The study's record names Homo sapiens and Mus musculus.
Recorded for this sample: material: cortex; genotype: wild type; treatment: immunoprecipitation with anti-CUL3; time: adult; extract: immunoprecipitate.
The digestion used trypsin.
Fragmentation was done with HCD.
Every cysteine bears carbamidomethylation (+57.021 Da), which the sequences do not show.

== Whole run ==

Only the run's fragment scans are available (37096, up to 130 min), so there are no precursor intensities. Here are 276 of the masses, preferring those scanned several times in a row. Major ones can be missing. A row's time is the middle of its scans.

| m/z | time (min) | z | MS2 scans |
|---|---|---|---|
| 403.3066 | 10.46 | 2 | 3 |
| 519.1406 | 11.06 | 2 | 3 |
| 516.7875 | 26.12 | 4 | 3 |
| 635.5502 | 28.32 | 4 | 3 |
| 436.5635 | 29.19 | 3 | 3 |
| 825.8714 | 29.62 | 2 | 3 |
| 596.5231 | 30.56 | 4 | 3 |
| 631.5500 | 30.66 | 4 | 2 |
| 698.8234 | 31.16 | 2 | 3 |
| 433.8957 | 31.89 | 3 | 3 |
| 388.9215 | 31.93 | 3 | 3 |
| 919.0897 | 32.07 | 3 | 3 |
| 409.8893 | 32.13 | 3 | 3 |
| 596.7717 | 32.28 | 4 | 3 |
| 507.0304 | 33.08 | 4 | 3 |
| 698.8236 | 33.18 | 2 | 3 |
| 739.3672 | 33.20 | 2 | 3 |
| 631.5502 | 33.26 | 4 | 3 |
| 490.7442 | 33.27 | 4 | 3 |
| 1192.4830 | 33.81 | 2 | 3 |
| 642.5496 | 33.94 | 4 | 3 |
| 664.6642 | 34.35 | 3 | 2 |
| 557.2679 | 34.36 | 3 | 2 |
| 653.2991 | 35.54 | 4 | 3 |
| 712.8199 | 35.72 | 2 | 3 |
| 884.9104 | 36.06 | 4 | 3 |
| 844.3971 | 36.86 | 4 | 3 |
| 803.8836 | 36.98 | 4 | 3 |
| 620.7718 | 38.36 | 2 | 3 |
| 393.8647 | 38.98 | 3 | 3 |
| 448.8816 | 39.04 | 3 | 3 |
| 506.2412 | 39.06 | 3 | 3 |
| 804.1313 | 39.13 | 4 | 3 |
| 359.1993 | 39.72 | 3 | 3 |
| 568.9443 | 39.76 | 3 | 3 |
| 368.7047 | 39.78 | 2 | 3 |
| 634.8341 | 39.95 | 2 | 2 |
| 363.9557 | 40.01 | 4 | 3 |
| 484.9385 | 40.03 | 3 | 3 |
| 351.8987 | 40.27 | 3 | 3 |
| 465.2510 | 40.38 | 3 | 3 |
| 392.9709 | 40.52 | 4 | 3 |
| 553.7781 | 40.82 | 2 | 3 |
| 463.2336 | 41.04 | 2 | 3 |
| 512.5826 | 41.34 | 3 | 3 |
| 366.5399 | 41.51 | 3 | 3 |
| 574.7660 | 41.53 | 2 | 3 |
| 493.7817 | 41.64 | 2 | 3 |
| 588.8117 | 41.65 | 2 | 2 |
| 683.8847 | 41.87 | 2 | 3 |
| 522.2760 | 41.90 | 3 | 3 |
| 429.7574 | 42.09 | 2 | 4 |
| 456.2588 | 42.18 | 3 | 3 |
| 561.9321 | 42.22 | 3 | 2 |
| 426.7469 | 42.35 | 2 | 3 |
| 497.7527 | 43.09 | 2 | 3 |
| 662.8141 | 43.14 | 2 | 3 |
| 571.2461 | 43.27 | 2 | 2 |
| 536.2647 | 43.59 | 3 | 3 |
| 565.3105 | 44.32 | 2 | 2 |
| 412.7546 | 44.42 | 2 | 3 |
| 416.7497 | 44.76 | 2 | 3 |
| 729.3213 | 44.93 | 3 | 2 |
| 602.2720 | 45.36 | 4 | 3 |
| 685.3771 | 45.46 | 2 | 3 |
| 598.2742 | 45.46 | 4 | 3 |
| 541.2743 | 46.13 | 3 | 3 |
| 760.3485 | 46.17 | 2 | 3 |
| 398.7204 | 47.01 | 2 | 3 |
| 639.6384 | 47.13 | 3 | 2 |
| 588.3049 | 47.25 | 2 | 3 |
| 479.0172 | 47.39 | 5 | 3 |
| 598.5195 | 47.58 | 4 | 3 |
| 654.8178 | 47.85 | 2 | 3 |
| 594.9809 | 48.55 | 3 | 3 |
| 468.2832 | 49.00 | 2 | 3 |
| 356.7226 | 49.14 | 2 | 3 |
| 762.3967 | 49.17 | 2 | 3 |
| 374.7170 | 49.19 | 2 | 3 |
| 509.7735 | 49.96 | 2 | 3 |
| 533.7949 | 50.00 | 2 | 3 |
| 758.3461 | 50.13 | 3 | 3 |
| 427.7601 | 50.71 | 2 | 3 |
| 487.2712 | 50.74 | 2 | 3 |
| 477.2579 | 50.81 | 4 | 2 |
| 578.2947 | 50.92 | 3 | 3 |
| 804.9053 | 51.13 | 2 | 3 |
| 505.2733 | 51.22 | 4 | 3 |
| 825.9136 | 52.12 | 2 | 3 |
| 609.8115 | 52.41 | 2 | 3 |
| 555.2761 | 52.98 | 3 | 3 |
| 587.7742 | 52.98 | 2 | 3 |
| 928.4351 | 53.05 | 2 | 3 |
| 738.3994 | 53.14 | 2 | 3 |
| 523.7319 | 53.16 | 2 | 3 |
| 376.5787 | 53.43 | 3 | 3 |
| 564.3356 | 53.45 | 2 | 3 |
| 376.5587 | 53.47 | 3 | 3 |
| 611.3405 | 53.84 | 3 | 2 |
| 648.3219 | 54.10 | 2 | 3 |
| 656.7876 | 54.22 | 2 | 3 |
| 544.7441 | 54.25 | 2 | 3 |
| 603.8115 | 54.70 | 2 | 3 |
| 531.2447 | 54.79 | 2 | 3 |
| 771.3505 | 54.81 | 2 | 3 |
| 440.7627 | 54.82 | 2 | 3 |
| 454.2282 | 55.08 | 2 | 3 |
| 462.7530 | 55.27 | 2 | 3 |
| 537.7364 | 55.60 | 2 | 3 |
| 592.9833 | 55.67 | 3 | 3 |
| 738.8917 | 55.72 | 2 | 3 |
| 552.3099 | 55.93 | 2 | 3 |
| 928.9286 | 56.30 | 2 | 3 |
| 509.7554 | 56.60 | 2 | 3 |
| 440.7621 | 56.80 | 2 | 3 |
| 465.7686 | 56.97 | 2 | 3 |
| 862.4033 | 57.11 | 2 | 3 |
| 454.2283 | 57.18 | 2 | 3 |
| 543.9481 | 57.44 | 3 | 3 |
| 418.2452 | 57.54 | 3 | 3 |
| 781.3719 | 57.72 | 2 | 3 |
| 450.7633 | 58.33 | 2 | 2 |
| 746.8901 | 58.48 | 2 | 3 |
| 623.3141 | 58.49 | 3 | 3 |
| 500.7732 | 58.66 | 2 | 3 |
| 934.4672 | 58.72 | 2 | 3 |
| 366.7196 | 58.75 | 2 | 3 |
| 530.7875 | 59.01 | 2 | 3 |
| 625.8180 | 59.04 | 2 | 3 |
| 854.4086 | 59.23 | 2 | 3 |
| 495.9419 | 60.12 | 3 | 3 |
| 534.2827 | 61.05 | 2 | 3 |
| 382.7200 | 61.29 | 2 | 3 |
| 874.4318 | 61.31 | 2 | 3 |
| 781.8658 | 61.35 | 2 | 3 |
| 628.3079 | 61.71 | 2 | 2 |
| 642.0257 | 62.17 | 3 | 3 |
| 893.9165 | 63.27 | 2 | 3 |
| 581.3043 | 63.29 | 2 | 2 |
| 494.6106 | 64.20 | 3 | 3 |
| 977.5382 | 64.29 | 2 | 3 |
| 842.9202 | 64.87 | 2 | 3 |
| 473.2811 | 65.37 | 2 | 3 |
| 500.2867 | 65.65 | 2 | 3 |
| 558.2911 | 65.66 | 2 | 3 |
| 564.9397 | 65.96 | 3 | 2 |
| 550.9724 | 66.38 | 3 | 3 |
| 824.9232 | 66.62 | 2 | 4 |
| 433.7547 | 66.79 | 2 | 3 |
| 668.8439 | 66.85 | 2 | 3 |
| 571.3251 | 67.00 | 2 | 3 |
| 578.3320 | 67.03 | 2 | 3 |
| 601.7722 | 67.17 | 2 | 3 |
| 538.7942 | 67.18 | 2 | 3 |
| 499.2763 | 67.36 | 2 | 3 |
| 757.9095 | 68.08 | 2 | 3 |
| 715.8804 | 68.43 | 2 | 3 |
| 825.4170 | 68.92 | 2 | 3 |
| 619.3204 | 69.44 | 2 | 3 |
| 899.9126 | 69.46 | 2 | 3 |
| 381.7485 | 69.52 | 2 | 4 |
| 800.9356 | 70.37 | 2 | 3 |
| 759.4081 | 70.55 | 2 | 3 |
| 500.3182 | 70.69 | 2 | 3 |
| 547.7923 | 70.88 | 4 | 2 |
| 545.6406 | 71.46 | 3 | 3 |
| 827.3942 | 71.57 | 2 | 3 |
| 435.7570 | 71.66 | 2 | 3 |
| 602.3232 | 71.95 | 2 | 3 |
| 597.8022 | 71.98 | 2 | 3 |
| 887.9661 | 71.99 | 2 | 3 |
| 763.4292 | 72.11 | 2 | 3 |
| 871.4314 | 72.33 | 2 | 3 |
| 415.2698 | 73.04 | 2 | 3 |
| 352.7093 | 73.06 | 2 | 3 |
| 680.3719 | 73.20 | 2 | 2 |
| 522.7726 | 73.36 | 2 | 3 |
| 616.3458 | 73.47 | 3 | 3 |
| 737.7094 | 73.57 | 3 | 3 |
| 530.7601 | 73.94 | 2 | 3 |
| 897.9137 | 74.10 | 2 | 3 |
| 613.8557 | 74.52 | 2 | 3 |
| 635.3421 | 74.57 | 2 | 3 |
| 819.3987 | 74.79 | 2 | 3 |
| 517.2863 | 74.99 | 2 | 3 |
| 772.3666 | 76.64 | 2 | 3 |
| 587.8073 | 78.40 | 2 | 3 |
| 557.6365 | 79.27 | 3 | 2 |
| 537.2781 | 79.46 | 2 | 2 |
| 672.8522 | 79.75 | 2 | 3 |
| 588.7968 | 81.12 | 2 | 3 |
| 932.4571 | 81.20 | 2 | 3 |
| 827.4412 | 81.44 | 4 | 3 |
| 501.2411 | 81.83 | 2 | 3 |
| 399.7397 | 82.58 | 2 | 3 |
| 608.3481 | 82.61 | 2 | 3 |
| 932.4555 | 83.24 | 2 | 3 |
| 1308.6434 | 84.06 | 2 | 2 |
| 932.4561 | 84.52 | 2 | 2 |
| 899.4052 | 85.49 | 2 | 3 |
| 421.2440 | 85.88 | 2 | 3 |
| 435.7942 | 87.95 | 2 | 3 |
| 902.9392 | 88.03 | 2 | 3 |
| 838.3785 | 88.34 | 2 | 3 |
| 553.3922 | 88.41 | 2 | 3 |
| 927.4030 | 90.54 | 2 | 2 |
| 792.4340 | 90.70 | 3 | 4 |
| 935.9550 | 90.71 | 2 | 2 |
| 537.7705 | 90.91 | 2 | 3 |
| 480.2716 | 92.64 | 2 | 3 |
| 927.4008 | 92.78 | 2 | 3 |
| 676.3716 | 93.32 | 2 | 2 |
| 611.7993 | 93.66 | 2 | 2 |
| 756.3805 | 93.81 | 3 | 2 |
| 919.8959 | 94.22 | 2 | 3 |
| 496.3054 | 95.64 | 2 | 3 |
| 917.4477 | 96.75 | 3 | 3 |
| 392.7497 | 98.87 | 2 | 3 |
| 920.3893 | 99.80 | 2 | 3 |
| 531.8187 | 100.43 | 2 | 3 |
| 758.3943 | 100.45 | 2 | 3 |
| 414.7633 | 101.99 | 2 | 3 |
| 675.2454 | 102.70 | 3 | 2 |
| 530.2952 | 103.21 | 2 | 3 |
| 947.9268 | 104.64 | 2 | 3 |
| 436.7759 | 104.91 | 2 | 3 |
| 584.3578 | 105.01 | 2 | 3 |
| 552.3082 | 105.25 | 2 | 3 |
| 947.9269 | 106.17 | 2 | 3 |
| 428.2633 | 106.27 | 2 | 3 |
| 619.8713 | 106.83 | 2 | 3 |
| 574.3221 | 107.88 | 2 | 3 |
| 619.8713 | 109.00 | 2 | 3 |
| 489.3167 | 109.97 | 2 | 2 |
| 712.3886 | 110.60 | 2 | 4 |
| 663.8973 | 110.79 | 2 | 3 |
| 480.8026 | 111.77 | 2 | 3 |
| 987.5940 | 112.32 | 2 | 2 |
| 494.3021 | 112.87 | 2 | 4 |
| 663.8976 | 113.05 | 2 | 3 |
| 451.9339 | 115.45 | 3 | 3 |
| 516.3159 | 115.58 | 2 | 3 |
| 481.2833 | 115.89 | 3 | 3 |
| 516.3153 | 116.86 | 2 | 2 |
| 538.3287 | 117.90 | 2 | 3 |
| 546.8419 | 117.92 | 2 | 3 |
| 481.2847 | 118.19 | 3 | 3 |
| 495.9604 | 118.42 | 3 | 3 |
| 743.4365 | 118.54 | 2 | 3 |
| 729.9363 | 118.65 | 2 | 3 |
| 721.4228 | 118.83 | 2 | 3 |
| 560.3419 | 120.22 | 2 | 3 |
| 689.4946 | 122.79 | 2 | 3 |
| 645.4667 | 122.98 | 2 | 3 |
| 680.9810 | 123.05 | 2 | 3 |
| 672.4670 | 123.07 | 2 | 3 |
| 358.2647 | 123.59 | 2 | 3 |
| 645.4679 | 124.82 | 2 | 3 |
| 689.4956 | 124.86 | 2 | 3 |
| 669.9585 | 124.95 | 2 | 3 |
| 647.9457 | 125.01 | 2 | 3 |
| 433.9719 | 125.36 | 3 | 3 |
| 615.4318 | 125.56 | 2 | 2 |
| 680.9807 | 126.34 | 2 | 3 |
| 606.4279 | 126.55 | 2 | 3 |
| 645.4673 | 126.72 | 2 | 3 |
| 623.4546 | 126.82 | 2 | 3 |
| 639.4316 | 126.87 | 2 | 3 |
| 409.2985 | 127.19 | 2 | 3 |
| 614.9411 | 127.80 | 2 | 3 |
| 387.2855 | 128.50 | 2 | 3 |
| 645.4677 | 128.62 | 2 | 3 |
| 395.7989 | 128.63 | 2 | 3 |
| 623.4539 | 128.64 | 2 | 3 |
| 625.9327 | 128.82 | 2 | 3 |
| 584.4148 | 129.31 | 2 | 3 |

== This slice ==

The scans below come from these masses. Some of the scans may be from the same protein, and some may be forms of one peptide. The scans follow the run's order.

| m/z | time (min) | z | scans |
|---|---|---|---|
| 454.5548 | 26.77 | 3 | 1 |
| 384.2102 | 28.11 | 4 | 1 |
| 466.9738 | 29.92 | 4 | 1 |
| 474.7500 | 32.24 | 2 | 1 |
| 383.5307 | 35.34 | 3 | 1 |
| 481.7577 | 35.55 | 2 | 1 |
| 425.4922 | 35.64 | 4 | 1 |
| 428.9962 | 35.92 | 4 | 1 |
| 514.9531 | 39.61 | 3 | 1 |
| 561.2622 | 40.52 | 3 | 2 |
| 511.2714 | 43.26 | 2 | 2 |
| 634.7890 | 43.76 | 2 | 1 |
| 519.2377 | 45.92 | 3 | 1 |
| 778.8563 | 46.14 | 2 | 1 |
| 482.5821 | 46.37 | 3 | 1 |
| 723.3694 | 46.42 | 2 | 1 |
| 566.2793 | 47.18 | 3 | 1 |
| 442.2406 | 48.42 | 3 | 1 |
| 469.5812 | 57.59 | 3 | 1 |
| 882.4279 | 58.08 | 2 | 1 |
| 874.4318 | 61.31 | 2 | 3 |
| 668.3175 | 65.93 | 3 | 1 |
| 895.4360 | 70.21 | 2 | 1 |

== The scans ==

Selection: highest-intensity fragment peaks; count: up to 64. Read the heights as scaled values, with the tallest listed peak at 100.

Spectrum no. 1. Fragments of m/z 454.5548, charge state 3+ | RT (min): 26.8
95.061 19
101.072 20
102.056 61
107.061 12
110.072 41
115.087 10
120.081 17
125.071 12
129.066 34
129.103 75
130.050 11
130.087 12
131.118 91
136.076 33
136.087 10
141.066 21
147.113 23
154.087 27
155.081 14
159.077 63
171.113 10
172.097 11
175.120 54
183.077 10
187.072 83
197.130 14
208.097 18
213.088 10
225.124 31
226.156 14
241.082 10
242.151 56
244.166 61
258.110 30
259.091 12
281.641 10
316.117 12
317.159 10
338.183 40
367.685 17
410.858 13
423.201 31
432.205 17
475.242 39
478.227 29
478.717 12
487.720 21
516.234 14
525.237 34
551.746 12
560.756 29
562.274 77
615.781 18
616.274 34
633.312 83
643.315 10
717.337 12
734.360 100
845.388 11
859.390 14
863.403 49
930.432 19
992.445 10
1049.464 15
Peptide candidates:
1. LQAGEETASHYR (99%)
Protein: Neurochondrin (Ncdn, Q9Z0E0)
Assigned peaks: {"101.072": "imm Q", "102.056": "imm E", "110.072": "imm H", "129.066": "internal AG", "136.076": "imm Y", "141.066": "internal AS-H2O", "159.077": "internal AS", "175.120": "y1", "187.072": "internal GE", "225.124": "b2-NH3", "241.082": "internal EE-H2O", "242.151": "b2", "258.110": "internal AGE", "259.091": "internal EE", "281.641": "y4++", "316.117": "internal GEE", "317.159": "y5++", "338.183": "y2", "367.685": "y6++", "423.201": "y7-H2O++", "432.205": "y7++", "475.242": "y3", "487.720": "y8-H2O++", "516.234": "y9-H2O++", "525.237": "y9++", "551.746": "y10-H2O++", "560.756": "y10++", "562.274": "y4", "615.781": "y11-H2O++", "633.312": "y5", "717.337": "y6-NH3", "734.360": "y6", "845.388": "y7-H2O", "863.403": "y7", "992.445": "y8", "1049.464": "y9"}

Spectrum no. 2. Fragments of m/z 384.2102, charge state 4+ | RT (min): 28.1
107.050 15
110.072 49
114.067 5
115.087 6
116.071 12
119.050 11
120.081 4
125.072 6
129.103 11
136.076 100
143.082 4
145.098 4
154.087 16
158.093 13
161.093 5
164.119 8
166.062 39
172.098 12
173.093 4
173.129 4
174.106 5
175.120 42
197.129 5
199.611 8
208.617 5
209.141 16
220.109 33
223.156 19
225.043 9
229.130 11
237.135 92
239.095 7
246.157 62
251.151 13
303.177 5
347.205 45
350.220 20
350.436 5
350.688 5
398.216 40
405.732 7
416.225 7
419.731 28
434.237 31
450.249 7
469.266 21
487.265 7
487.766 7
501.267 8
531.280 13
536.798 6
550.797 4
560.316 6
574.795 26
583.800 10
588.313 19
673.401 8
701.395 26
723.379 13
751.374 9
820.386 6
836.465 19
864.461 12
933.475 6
Peptide candidates:
1. VHISSVR[Methyl]SGYSTAR (80%)
2. none of these (20%)
Protein: Neurofilament light polypeptide (Nefl, P08551), if the peptide is right
Assigned peaks: {"110.072": "imm H", "136.076": "imm Y", "145.098": "internal TA-CO", "158.093": "y1-NH3", "173.093": "internal TA", "174.106": "y3++", "175.120": "y1", "208.617": "y4-H2O++", "209.141": "a2", "223.156": "internal HI-CO", "229.130": "y2-NH3", "237.135": "b2", "246.157": "y2", "251.151": "internal HI", "303.177": "b6-H2O++", "347.205": "y3", "350.220": "b3", "416.225": "y4-H2O", "434.237": "y4", "469.266": "b9++", "550.797": "b10++", "583.800": "y11-H2O++"}

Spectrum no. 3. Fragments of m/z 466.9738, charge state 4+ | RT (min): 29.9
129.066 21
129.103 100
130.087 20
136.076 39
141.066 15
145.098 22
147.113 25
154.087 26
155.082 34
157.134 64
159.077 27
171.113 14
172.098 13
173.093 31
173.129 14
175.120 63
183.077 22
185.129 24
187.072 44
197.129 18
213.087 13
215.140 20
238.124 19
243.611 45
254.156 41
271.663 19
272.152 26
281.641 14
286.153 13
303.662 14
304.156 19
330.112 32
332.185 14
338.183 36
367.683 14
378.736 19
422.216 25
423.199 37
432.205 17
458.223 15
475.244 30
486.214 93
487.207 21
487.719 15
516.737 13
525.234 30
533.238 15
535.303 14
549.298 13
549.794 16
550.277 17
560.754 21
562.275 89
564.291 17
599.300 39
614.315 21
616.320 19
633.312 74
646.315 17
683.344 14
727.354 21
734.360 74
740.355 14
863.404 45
Compared with scan 1, this peptide measures about 503.22 Da heavier. Recurring here: scan 1's y4++, y5, y6, y6++, y7, y7++, y9++ and y10++.
Peptide candidates:
1. EAM[Oxidation]RLQAGEETASHYR (99%)
Protein: Neurochondrin (Ncdn, Q9Z0E0)
Assigned peaks: {"129.066": "internal AG", "136.076": "imm Y", "141.066": "internal AS-H2O", "159.077": "internal AS", "173.093": "a2", "175.120": "y1", "183.077": "b2-H2O", "187.072": "internal GE", "238.124": "y3++", "243.611": "b4-H2O++", "281.641": "y4++", "330.112": "b3-H2O", "338.183": "y2", "367.683": "y6++", "423.199": "y7-H2O++", "432.205": "y7++", "475.244": "y3", "486.214": "b4-H2O", "487.719": "y8-H2O++", "525.234": "y9++", "560.754": "y10++", "562.275": "y4", "599.300": "b5-H2O", "633.312": "y5", "727.354": "b6-H2O", "734.360": "y6", "863.404": "y7"}

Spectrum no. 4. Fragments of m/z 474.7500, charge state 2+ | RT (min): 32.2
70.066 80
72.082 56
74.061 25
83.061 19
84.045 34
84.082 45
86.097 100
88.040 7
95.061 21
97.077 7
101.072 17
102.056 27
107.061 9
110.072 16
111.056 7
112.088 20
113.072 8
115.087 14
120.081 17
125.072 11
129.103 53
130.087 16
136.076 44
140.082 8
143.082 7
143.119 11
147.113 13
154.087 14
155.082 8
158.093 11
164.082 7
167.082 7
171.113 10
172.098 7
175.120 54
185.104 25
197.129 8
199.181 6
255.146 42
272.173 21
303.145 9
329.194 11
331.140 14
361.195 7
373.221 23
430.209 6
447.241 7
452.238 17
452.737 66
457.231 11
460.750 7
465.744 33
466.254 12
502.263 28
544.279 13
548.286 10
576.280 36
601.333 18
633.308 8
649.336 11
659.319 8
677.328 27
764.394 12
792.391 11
Peptide candidates:
1. [Formyl]-RYVETPR (85%)
2. none of these (15%)
Protein: Neurofilament light polypeptide (Nefl, P08551)
Assigned peaks: {"70.066": "imm P", "72.082": "imm V", "74.061": "imm T", "84.045": "imm E-H2O", "102.056": "imm E", "112.088": "imm R-NH3", "136.076": "imm Y", "158.093": "y1-NH3", "175.120": "y1", "185.104": "b1", "255.146": "y2-NH3", "272.173": "y2", "331.140": "b2-NH3", "373.221": "y3", "430.209": "b3-NH3", "447.241": "b3", "465.744": "p-H2O++", "502.263": "y4", "548.286": "a4", "576.280": "b4", "601.333": "y5", "649.336": "a5", "659.319": "b5-H2O", "677.328": "b5", "764.394": "y6"}

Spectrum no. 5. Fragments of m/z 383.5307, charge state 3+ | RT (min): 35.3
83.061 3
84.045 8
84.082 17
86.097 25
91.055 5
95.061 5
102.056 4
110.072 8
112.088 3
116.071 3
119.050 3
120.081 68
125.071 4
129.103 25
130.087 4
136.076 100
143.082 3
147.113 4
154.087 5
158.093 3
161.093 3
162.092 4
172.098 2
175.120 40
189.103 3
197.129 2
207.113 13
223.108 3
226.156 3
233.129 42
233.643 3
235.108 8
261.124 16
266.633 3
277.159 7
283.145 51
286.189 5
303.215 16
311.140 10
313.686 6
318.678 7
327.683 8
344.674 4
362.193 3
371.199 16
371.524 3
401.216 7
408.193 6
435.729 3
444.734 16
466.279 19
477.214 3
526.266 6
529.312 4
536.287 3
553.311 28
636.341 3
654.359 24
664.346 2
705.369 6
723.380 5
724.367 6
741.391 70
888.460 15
Peptide candidates:
1. PYFSTSYKR (99%)
Protein: Neurofilament light polypeptide (Nefl, P08551)
Assigned peaks: {"84.082": "imm K-NH3", "112.088": "imm R-NH3", "120.081": "imm F", "136.076": "imm Y", "158.093": "y1-NH3", "175.120": "y1", "207.113": "internal FS-CO", "233.129": "a2", "233.643": "y3++", "235.108": "internal FS", "261.124": "b2", "277.159": "y4++", "283.145": "internal YF-CO", "286.189": "y2-NH3", "303.215": "y2", "311.140": "internal YF", "318.678": "y5-H2O++", "327.683": "y5++", "362.193": "y6-H2O++", "371.199": "y6++", "408.193": "b3", "435.729": "y7-H2O++", "444.734": "y7++", "466.279": "y3", "477.214": "b4-H2O", "526.266": "y8++", "536.287": "y4-NH3", "553.311": "y4", "654.359": "y5", "723.380": "y6-H2O", "724.367": "y6-NH3", "741.391": "y6", "888.460": "y7"}

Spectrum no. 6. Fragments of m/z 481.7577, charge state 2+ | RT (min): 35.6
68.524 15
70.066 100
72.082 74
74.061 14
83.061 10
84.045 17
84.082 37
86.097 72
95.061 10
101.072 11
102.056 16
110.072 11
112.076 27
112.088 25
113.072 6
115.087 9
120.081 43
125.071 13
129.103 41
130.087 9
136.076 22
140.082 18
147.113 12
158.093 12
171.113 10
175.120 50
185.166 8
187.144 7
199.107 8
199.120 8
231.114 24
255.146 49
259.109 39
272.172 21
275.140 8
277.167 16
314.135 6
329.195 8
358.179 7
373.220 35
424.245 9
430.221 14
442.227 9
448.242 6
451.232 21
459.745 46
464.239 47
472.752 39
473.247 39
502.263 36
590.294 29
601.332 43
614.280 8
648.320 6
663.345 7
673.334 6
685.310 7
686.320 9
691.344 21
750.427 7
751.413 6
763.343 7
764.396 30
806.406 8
Against scan 4, this peptide measures about 14.02 Da heavier. Recurring here: that scan's y1, y2, y3, y4, y5 and y6. Shifted by that mass: that scan's b1 to 199.120, b4 to 590.294, b5 to 691.344.
Peptide candidates:
1. [Acetyl]-RYVETPR (90%)
Protein: Neurofilament light polypeptide (Nefl, P08551)
Assigned peaks: {"70.066": "imm P", "72.082": "imm V", "74.061": "imm T", "84.045": "imm E-H2O", "102.056": "imm E", "112.088": "imm R-NH3", "136.076": "imm Y", "158.093": "y1-NH3", "171.113": "internal TP-CO", "175.120": "y1", "199.107": "internal TP", "199.120": "b1", "255.146": "y2-NH3", "272.172": "y2", "373.220": "y3", "472.752": "p-H2O++", "473.247": "p-NH3++", "502.263": "y4", "590.294": "b4", "601.332": "y5", "663.345": "a5", "673.334": "b5-H2O", "691.344": "b5", "764.396": "y6"}

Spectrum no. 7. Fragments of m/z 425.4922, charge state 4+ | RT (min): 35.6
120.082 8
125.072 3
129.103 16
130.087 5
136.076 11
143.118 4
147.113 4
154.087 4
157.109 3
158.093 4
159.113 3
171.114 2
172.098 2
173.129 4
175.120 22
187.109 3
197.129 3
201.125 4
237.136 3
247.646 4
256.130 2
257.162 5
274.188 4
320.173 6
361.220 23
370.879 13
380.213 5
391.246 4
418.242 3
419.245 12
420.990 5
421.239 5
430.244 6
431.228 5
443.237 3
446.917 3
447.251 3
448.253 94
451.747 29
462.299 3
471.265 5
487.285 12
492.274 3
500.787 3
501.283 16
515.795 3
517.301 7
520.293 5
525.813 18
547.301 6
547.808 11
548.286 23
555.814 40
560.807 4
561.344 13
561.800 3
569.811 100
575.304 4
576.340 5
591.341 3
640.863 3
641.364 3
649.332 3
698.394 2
Peptide candidates:
1. RYVETPRVHISSVR (99%)
Protein: Neurofilament light polypeptide (Nefl, P08551)
Assigned peaks: {"136.076": "imm Y", "157.109": "y1-H2O", "158.093": "y1-NH3", "159.113": "internal SV-CO", "173.129": "internal IS-CO", "175.120": "y1", "187.109": "internal SV", "201.125": "internal IS", "237.136": "internal VH", "257.162": "y2-NH3", "274.188": "y2", "320.173": "b2", "361.220": "y3", "380.213": "b9+++", "391.246": "a3", "419.245": "b3", "420.990": "p-H2O++++", "421.239": "p-NH3++++", "430.244": "y4-H2O", "431.228": "y4-NH3", "443.237": "b7-NH3++", "446.917": "b11+++", "447.251": "b11+++ iso1", "448.253": "y4", "451.747": "b7++", "492.274": "b8-H2O++", "501.283": "b8++", "517.301": "y9-NH3++", "520.293": "a4", "525.813": "y9++", "548.286": "b4", "560.807": "b9-H2O++", "561.344": "y5", "569.811": "b9++", "576.340": "y10++", "640.863": "y11++", "641.364": "y11++ iso1", "649.332": "b5", "698.394": "y6"}

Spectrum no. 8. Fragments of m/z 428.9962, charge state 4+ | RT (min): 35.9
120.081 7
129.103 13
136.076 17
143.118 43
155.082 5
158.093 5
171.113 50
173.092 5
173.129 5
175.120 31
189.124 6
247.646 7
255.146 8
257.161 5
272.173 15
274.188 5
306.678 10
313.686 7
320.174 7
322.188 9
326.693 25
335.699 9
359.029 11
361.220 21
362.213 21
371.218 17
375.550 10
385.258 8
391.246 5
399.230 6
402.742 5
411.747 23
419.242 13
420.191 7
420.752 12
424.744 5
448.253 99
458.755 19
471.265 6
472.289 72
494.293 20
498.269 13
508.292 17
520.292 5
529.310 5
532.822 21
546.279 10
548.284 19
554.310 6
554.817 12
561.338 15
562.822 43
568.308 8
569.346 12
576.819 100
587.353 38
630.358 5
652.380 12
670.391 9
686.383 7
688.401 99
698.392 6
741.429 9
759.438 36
Against scan 7, this peptide measures about 14.02 Da heavier. The peaks in common include scan 7's b3, b4, y1, y2, y3, y4, y5 and y6. Moved by the same mass, divided by the ion's charge: that scan's b7++ to 458.755, b8++ to 508.292, b9++ to 576.819, y9++ to 532.822.
Peptide candidates:
1. RYVETPR[Methyl]VHISSVR (85%)
2. none of these (15%)
Protein: Neurofilament light polypeptide (Nefl, P08551)
Assigned peaks: {"136.076": "imm Y", "158.093": "y1-NH3", "175.120": "y1", "257.161": "y2-NH3", "274.188": "y2", "320.174": "b2", "361.220": "y3", "391.246": "a3", "419.242": "b3", "424.744": "p-NH3++++", "448.253": "y4", "458.755": "b7++", "498.269": "internal ETPR[Methyl]", "508.292": "b8++", "520.292": "a4", "532.822": "y9++", "548.284": "b4", "561.338": "y5", "568.308": "b9-NH3++", "576.819": "b9++", "688.401": "y12-H2O++", "698.392": "y6"}

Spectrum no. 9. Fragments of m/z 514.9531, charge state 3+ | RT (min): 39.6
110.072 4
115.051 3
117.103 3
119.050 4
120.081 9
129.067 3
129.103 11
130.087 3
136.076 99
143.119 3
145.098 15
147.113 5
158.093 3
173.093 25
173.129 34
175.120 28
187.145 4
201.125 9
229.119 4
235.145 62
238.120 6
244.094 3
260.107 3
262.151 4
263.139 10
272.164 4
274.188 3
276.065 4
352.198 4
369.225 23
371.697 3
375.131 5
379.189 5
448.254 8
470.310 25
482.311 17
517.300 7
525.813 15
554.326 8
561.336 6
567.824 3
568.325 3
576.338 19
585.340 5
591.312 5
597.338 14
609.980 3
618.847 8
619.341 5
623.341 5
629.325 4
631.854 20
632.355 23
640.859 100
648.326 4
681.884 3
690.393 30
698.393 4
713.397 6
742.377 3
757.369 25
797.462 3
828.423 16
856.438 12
Relative to scan 7, the neutral mass is about 156.10 Da lighter. Shared peaks include scan 7's y1, y2, y4, y5, y6, y9++, y10++ and y11++. Shifted by that mass: that scan's b3 to 263.139 (b2 here).
Peptide candidates:
1. YVETPRVHISSVR (99%)
Protein: Neurofilament light polypeptide (Nefl, P08551)
Assigned peaks: {"110.072": "imm H", "136.076": "imm Y", "158.093": "y1-NH3", "173.129": "internal IS-CO", "175.120": "y1", "201.125": "internal IS", "229.119": "internal VE", "235.145": "a2", "263.139": "b2", "272.164": "y5-H2O++", "274.188": "y2", "448.254": "y4", "517.300": "y9-NH3++", "525.813": "y9++", "561.336": "y5", "567.824": "y10-NH3++", "568.325": "y10-NH3++ iso1", "576.338": "y10++", "631.854": "y11-H2O++", "632.355": "y11-H2O++ iso1", "640.859": "y11++", "681.884": "y12-NH3++", "690.393": "y12++", "698.393": "y6", "797.462": "y7", "828.423": "b7-NH3"}

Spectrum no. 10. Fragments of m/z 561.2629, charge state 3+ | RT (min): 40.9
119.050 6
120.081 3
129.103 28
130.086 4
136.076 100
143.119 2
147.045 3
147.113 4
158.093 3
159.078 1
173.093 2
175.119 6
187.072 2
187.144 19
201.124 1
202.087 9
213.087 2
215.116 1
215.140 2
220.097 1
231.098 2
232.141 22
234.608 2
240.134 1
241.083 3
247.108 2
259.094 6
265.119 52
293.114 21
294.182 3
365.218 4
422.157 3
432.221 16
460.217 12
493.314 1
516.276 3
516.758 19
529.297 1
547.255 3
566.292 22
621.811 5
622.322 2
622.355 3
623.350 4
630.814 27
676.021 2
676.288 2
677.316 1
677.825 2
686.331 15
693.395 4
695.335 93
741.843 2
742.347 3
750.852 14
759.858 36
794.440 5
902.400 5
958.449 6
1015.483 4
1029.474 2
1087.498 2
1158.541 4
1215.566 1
Peptide candidates:
1. YEEEVLSREDAEGR (99%)
Protein: Neurofilament light polypeptide (Nefl, P08551)
Assigned peaks: {"136.076": "imm Y", "158.093": "y1-NH3", "159.078": "internal DA-CO", "175.119": "y1", "187.072": "internal DA", "201.124": "internal LS", "215.116": "y2-NH3", "231.098": "internal EE-CO", "232.141": "y2", "241.083": "internal EE-H2O", "259.094": "internal EE", "265.119": "a2", "293.114": "b2", "422.157": "b3", "432.221": "y4", "460.217": "y8++", "516.758": "y9++", "566.292": "y10++", "621.811": "y11-H2O++", "630.814": "y11++", "676.288": "y6", "686.331": "y12-H2O++", "695.335": "y12++", "750.852": "y13-H2O++", "759.858": "y13++", "902.400": "y8-NH3", "1015.483": "y9-NH3"}

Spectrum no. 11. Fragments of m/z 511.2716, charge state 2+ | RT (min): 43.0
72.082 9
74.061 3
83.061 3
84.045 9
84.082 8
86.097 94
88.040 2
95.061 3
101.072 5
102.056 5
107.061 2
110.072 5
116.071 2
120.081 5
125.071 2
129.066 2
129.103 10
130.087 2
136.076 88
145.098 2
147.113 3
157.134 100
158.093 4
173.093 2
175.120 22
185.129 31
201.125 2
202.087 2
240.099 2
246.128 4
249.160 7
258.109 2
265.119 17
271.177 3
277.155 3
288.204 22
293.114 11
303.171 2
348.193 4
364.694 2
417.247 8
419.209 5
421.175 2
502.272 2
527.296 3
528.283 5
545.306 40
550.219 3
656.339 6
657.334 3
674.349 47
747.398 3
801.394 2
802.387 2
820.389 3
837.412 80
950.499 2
Peptide candidates:
1. ALYEQEIR (99%)
Protein: Neurofilament light polypeptide (Nefl, P08551)
Assigned peaks: {"84.045": "imm E-H2O", "86.097": "imm L/I", "101.072": "imm Q", "102.056": "imm E", "136.076": "imm Y", "157.134": "a2", "158.093": "y1-NH3", "175.120": "y1", "185.129": "b2", "240.099": "internal EQ-H2O", "249.160": "internal LY-CO", "258.109": "internal EQ", "265.119": "internal YE-CO", "271.177": "y2-NH3", "277.155": "internal LY", "288.204": "y2", "293.114": "internal YE", "348.193": "b3", "417.247": "y3", "419.209": "y6++", "421.175": "internal YEQ", "527.296": "y4-H2O", "528.283": "y4-NH3", "545.306": "y4", "550.219": "internal YEQE", "656.339": "y5-H2O", "674.349": "y5", "820.389": "y6-NH3", "837.412": "y6", "950.499": "y7"}

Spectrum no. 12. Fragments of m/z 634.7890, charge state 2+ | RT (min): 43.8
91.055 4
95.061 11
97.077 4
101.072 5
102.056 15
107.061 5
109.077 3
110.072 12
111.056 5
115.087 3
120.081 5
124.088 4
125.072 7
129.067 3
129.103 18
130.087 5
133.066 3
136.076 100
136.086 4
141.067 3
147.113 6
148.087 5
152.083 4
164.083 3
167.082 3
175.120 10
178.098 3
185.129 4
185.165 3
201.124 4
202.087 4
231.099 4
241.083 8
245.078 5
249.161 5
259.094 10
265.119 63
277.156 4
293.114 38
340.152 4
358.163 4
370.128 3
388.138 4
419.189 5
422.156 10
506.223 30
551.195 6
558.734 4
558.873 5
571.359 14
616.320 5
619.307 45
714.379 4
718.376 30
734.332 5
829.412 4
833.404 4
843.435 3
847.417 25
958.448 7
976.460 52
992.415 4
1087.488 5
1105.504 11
Peptide candidates:
1. YEEEVLSRED (99%)
Protein: Neurofilament light polypeptide (Nefl, P08551)
Assigned peaks: {"102.056": "imm E", "136.076": "imm Y", "201.124": "internal LS", "231.099": "internal EE-CO", "241.083": "internal EE-H2O", "245.078": "y2-H2O", "259.094": "internal EE", "265.119": "a2", "293.114": "b2", "340.152": "internal EEV-H2O", "358.163": "internal EEV", "370.128": "internal EEE-H2O", "388.138": "internal EEE", "419.189": "y3", "422.156": "b3", "506.223": "y4", "551.195": "b4", "619.307": "y5", "718.376": "y6", "829.412": "y7-H2O", "847.417": "y7", "958.448": "y8-H2O", "976.460": "y8", "1087.488": "y9-H2O", "1105.504": "y9"}

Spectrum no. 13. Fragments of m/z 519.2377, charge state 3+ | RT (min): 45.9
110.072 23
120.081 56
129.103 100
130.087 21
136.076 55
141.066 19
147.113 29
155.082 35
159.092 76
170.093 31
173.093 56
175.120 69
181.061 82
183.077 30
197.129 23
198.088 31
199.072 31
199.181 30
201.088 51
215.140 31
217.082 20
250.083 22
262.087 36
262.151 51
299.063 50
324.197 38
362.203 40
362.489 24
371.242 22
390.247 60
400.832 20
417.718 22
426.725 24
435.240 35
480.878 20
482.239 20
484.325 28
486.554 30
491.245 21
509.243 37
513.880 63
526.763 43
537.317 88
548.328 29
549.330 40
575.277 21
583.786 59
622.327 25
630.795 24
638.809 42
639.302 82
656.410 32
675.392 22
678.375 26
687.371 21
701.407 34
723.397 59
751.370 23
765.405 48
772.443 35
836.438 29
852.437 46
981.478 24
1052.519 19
Peptide candidates:
1. NM[Oxidation]QNAEEWFKSR (99%)
Protein: Neurofilament light polypeptide (Nefl, P08551)
Assigned peaks: {"120.081": "imm F", "159.092": "imm W", "175.120": "y1", "198.088": "b2-CH4SO", "262.087": "b2", "262.151": "y2", "362.203": "y5++", "390.247": "y3", "417.718": "y6-H2O++", "426.725": "y6++", "482.239": "y7-H2O++", "491.245": "y7++", "526.763": "y8++", "537.317": "y4", "575.277": "y9-NH3++", "583.786": "y9++", "638.809": "y10-H2O++", "639.302": "y10-NH3++", "723.397": "y5", "852.437": "y6", "981.478": "y7", "1052.519": "y8"}

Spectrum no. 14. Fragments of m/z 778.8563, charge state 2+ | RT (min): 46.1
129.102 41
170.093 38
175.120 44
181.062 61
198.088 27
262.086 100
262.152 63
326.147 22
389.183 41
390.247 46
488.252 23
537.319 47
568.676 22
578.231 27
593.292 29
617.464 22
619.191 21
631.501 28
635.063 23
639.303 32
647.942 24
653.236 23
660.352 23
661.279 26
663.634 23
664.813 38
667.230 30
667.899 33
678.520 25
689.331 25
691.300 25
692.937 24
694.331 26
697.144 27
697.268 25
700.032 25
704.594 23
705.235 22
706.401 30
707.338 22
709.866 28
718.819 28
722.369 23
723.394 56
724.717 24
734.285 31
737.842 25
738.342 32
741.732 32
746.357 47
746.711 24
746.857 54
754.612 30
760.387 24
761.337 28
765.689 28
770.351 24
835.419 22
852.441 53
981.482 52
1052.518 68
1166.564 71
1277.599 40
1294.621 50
Peptide candidates:
1. NM[Oxidation]QNAEEWFKSR isolated at M+1 (99%)
Protein: Neurofilament light polypeptide (Nefl, P08551)
Assigned peaks: {"175.120": "y1", "198.088": "b2-CH4SO", "262.086": "b2", "262.152": "y2", "326.147": "b3-CH4SO", "390.247": "y3", "537.319": "y4", "639.303": "y10-NH3++", "691.300": "b11++", "723.394": "y5", "746.357": "p-CH4SO++", "746.857": "p-CH4SO++ iso1", "835.419": "y6-NH3", "852.441": "y6", "981.482": "y7", "1052.518": "y8", "1166.564": "y9", "1277.599": "y10-NH3", "1294.621": "y10"}

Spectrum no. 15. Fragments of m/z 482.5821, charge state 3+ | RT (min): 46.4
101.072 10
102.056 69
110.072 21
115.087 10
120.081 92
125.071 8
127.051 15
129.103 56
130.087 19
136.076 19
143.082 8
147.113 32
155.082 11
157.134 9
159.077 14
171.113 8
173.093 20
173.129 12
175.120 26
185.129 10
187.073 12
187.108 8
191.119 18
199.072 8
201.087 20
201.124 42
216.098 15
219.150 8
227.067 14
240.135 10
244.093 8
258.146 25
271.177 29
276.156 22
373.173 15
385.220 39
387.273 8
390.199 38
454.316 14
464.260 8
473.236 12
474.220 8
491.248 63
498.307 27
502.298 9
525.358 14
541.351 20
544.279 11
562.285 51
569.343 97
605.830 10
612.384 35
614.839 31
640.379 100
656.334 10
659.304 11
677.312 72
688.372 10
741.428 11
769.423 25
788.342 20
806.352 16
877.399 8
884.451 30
Peptide candidates:
1. DLRLAAEDATNEK (99%)
Protein: Neurofilament light polypeptide (Nefl, P08551)
Assigned peaks: {"102.056": "imm E", "115.087": "internal AA-CO", "129.103": "y1-H2O", "130.087": "y1-NH3", "143.082": "internal AA", "147.113": "y1", "155.082": "internal AT-H2O", "157.134": "internal LA-CO", "159.077": "internal DA-CO", "173.093": "internal AT", "185.129": "internal LA", "187.073": "internal DA", "201.087": "internal AE", "201.124": "a2", "216.098": "internal TN", "244.093": "internal NE", "258.146": "y2-H2O", "276.156": "y2", "373.173": "y3-NH3", "385.220": "b3", "390.199": "y3", "454.316": "internal LRLA", "473.236": "y4-H2O", "474.220": "y4-NH3", "491.248": "y4", "498.307": "b4", "541.351": "a5", "544.279": "y5-H2O", "562.285": "y5", "569.343": "b5", "612.384": "a6", "640.379": "b6", "659.304": "y6-H2O", "677.312": "y6", "741.428": "a7", "769.423": "b7", "788.342": "y7-H2O", "806.352": "y7", "877.399": "y8", "884.451": "b8"}

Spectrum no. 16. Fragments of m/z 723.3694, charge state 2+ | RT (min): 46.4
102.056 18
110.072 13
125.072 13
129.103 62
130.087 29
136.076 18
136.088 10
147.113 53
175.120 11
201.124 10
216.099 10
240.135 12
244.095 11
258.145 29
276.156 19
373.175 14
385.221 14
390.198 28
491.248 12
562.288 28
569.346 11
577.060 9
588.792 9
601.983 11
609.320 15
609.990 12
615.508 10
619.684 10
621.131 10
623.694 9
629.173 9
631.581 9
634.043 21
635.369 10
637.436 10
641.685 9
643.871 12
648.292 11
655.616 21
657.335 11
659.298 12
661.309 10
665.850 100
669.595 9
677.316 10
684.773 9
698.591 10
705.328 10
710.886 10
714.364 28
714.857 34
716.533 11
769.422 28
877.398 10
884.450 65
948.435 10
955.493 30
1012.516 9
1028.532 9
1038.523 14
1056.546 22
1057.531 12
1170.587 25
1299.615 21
Same neutral mass as scan 15, at another charge and at about the same time. Shared peaks include that scan's b8, y1, y2, y3, y4, y5, y6 and y8.
Peptide candidates:
1. DLRLAAEDATNEK (99%)
Protein: Neurofilament light polypeptide (Nefl, P08551)
Assigned peaks: {"102.056": "imm E", "129.103": "y1-H2O", "130.087": "y1-NH3", "147.113": "y1", "201.124": "a2", "216.099": "internal TN", "244.095": "internal NE", "258.145": "y2-H2O", "276.156": "y2", "373.175": "y3-NH3", "385.221": "b3", "390.198": "y3", "491.248": "y4", "562.288": "y5", "569.346": "b5", "609.320": "y11++", "657.335": "y12-NH3++", "659.298": "y6-H2O", "665.850": "y12++", "677.316": "y6", "714.364": "p-H2O++", "714.857": "p-NH3++", "769.422": "b7", "877.398": "y8", "884.450": "b8", "948.435": "y9", "955.493": "b9", "1038.523": "b10-H2O", "1056.546": "b10", "1170.587": "b11", "1299.615": "b12"}

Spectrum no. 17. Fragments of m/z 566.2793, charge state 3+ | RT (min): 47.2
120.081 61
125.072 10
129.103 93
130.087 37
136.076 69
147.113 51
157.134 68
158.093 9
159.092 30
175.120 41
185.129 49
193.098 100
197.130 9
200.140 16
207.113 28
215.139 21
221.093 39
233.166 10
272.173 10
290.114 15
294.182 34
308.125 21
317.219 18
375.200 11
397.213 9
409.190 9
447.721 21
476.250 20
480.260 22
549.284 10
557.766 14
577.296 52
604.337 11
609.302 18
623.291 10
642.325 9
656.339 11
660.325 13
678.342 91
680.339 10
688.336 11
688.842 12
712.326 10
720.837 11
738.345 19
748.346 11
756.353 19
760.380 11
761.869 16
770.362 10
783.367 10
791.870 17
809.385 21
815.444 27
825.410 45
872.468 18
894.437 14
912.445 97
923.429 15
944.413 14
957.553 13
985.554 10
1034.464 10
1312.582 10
Peptide candidates:
1. LAAKNM[Oxidation]QNAEEWFK isolated at M+1 (99%)
Protein: Neurofilament light polypeptide (Nefl, P08551)
Assigned peaks: {"120.081": "imm F", "129.103": "y1-H2O", "130.087": "y1-NH3", "147.113": "y1", "157.134": "a2", "159.092": "imm W", "185.129": "b2", "294.182": "y2", "480.260": "y3", "609.302": "y4", "712.326": "y11-NH3++", "720.837": "y11++", "738.345": "y5", "756.353": "y12++", "783.367": "y13-NH3++", "791.870": "y13++", "809.385": "y6", "923.429": "y7", "1034.464": "y8-NH3"}

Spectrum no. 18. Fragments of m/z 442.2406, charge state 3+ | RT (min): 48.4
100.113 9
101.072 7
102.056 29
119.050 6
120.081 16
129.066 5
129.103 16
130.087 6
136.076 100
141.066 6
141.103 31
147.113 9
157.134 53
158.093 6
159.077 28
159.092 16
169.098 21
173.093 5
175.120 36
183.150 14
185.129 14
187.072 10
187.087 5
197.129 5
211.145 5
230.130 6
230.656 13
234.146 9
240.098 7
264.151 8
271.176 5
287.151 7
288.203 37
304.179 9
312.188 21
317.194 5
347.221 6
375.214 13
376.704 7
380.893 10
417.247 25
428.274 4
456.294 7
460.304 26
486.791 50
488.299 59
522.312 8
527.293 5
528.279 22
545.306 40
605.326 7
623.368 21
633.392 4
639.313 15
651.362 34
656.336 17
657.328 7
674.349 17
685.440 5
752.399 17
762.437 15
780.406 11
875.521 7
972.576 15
Relative to scan 11, this peptide measures about 303.17 Da heavier. Recurring here: scan 11's y1, y2, y3, y4 and y5. Moved by the same mass: scan 11's b2 to 488.299 (b4 here), b3 to 651.362 (b5 here).
Peptide candidates:
1. FRALYEQEIR (99%)
Protein: Neurofilament light polypeptide (Nefl, P08551)
Assigned peaks: {"101.072": "imm Q", "102.056": "imm E", "120.081": "imm F", "136.076": "imm Y", "157.134": "internal AL-CO", "158.093": "y1-NH3", "175.120": "y1", "185.129": "internal AL", "264.151": "y4-H2O++", "271.176": "y2-NH3", "287.151": "b2-NH3", "288.203": "y2", "304.179": "b2", "347.221": "a3", "375.214": "b3", "417.247": "y3", "460.304": "a4", "488.299": "b4", "527.293": "y4-H2O", "528.279": "y4-NH3", "545.306": "y4", "623.368": "a5", "651.362": "b5", "656.336": "y5-H2O", "657.328": "y5-NH3", "674.349": "y5", "780.406": "b6"}

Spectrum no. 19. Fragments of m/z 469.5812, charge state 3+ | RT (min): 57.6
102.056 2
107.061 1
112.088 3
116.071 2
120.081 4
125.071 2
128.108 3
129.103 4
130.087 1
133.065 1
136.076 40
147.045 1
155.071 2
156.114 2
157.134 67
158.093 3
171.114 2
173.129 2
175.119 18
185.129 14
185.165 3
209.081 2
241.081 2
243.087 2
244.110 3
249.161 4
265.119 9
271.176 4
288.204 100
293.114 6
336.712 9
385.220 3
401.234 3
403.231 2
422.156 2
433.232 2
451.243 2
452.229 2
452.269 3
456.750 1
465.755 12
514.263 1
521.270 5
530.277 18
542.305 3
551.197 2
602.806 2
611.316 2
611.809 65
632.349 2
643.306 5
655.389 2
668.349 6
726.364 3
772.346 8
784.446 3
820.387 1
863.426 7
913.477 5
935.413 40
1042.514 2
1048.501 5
Against scan 11, this peptide measures about 385.19 Da heavier. Recurring here: scan 11's b2, y1 and y2. Moved by the same mass, divided by the ion's charge: that scan's y6++ to 611.809 (y9++ here).
Peptide candidates:
1. ALYEQ[Deamidated]EIRDLR (99%)
Protein: Neurofilament light polypeptide (Nefl, P08551)
Assigned peaks: {"102.056": "imm E", "112.088": "imm R-NH3", "136.076": "imm Y", "157.134": "a2", "158.093": "y1-NH3", "175.119": "y1", "185.129": "b2", "265.119": "internal YE-CO", "271.176": "y2-NH3", "288.204": "y2", "293.114": "internal YE", "336.712": "y5++", "385.220": "y3-H2O", "401.234": "y6++", "403.231": "y3", "422.156": "internal YEQ[Deamidated]", "456.750": "y7-H2O++", "465.755": "y7++", "514.263": "internal EIRD", "521.270": "y8-H2O++", "530.277": "y8++", "542.305": "y4-NH3", "551.197": "internal YEQ[Deamidated]E", "602.806": "y9-H2O++", "611.809": "y9++", "655.389": "y5-NH3", "668.349": "y10++", "913.477": "y7-NH3", "1042.514": "y8-NH3"}

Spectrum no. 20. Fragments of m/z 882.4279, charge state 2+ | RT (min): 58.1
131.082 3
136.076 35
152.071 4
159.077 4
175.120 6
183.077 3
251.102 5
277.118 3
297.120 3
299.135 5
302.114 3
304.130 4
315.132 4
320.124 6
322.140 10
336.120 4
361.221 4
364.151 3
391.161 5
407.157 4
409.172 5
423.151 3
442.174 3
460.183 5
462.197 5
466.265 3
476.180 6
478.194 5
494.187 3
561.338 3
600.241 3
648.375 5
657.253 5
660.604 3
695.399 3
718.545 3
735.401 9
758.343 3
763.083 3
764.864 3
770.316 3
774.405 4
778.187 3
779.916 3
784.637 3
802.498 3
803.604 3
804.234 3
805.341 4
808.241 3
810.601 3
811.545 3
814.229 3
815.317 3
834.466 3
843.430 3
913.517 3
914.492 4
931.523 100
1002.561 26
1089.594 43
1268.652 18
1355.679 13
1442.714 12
Peptide candidates: no peptide assigned

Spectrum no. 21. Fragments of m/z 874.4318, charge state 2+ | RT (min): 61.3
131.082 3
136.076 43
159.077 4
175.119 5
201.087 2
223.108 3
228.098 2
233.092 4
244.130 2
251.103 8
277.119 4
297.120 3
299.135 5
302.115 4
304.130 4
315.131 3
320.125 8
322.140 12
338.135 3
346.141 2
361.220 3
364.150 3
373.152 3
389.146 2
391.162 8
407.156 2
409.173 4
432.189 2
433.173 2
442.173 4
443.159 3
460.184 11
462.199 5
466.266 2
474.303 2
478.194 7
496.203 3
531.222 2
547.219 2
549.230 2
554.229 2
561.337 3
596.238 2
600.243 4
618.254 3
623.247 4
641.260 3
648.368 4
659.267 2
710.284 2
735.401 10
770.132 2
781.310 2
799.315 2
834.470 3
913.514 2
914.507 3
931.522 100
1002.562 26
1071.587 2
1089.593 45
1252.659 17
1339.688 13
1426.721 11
Peptide candidates:
1. SAYSSYSAPVSSSLSVR (99%)
Protein: Neurofilament light polypeptide (Nefl, P08551)
Assigned peaks: {"131.082": "a2", "136.076": "imm Y", "159.077": "b2", "175.119": "y1", "223.108": "internal YS-CO", "233.092": "internal YS-H2O", "251.103": "internal YS", "304.130": "b3-H2O", "320.125": "internal YSS-H2O", "322.140": "b3", "338.135": "internal YSS", "361.220": "y3", "391.162": "b4-H2O", "409.173": "b4", "466.266": "y9++", "474.303": "y4", "478.194": "b5-H2O", "496.203": "b5", "561.337": "y5", "641.260": "b6-H2O", "648.368": "y6", "659.267": "b6", "735.401": "y7", "834.470": "y8", "913.514": "y9-H2O", "931.522": "y9", "1002.562": "y10", "1071.587": "y11-H2O", "1089.593": "y11", "1252.659": "y12", "1339.688": "y13", "1426.721": "y14"}

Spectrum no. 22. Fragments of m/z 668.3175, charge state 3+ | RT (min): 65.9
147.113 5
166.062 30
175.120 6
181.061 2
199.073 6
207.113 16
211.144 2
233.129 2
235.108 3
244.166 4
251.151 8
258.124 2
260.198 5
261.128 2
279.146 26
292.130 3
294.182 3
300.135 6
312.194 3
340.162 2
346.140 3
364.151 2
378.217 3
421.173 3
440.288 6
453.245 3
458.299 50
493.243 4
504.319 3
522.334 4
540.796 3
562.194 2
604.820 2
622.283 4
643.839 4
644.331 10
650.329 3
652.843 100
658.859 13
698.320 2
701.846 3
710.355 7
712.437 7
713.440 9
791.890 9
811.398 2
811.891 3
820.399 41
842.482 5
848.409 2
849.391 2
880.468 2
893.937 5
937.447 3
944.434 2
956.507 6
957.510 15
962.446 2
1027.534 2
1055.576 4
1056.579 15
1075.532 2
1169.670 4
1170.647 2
Peptide candidates:
1. [Acetyl]-SSFGYDPYFSTSYKRR (90%)
Protein: Neurofilament light polypeptide (Nefl, P08551)
Assigned peaks: {"175.120": "y1", "199.073": "b2-H2O", "207.113": "internal SF-CO", "235.108": "internal SF", "292.130": "internal SFG", "346.140": "b3-H2O", "364.151": "b3", "421.173": "b4", "643.839": "y10-H2O++", "644.331": "y10-NH3++", "652.843": "y10++", "701.846": "y11-NH3++", "710.355": "y11++", "791.890": "y12++", "811.398": "y13-H2O++", "811.891": "y13-NH3++", "820.399": "y13++", "880.468": "y7-NH3", "893.937": "y14++", "937.447": "y15++", "1027.534": "y8-NH3"}

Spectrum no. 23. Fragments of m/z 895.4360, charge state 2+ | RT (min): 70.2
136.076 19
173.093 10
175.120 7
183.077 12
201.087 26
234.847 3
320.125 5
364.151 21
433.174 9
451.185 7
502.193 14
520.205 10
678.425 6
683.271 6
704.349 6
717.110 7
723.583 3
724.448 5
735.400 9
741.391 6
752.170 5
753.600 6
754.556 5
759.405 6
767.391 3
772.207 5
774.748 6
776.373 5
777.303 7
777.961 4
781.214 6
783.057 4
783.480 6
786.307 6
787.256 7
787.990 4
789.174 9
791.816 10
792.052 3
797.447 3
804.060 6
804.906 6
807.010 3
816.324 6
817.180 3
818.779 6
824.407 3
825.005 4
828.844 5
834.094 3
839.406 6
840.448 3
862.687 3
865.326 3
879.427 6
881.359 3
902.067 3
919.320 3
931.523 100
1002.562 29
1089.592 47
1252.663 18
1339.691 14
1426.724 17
Relative to scan 21, the neutral mass is about 42.01 Da heavier. Shared peaks include scan 21's y1, y7, y9, y10, y11, y12, y13 and y14. Moved by the same mass: that scan's b2 to 201.087, b3 to 364.151, b4 to 451.185.
Peptide candidates:
1. [Acetyl]-SAYSSYSAPVSSSLSVR (85%)
2. none of these (15%)
Protein: Neurofilament light polypeptide (Nefl, P08551)
Assigned peaks: {"136.076": "imm Y", "173.093": "a2", "175.120": "y1", "183.077": "b2-H2O", "201.087": "b2", "364.151": "b3", "433.174": "b4-H2O", "451.185": "b4", "520.205": "b5-H2O", "683.271": "b6-H2O", "735.400": "y7", "931.523": "y9", "1002.562": "y10", "1089.592": "y11", "1252.663": "y12", "1339.691": "y13", "1426.724": "y14"}

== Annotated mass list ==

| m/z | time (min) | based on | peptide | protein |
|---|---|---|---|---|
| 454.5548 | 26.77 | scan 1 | LQAGEETASHYR | Ncdn |
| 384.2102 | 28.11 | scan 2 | VHISSVR[Methyl]SGYSTAR (uncertain) | Nefl, if the peptide is right |
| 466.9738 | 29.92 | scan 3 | EAM[Oxidation]RLQAGEETASHYR | Ncdn |
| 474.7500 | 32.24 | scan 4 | [Formyl]-RYVETPR | Nefl |
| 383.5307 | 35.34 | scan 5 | PYFSTSYKR | Nefl |
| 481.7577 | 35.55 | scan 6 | [Acetyl]-RYVETPR | Nefl |
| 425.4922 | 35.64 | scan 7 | RYVETPRVHISSVR | Nefl |
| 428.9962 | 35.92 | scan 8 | RYVETPR[Methyl]VHISSVR | Nefl |
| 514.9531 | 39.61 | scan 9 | YVETPRVHISSVR | Nefl |
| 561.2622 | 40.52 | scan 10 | YEEEVLSREDAEGR | Nefl |
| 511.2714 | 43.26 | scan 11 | ALYEQEIR | Nefl |
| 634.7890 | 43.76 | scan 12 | YEEEVLSRED | Nefl |
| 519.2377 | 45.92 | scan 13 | NM[Oxidation]QNAEEWFKSR | Nefl |
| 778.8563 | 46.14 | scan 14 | NM[Oxidation]QNAEEWFKSR isolated at M+1 | Nefl |
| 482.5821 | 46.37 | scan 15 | DLRLAAEDATNEK | Nefl |
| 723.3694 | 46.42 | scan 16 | DLRLAAEDATNEK | Nefl |
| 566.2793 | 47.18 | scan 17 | LAAKNM[Oxidation]QNAEEWFK isolated at M+1 | Nefl |
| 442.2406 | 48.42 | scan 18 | FRALYEQEIR | Nefl |
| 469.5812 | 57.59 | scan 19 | ALYEQ[Deamidated]EIRDLR | Nefl |
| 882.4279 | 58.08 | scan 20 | no label | - |
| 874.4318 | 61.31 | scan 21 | SAYSSYSAPVSSSLSVR | Nefl |
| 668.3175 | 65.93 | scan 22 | [Acetyl]-SSFGYDPYFSTSYKRR | Nefl |
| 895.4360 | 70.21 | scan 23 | [Acetyl]-SAYSSYSAPVSSSLSVR | Nefl |

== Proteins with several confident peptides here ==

- Scans 1 and 3: 2 peptides of Neurochondrin (Ncdn, Q9Z0E0). These scans cover residues 703-718 of its 729 residues.
- Scans 4, 5, 6, 7, 8, 9, 10, 11, 12, 13, 14, 15, 16, 17, 18, 19, 21, 22 and 23: 14 peptides of Neurofilament light polypeptide (Nefl, P08551). These scans cover residues 2-30, 38-54, 135-157, 178-191 and 269-284 of its 543 residues. Scan 2 may belong here too.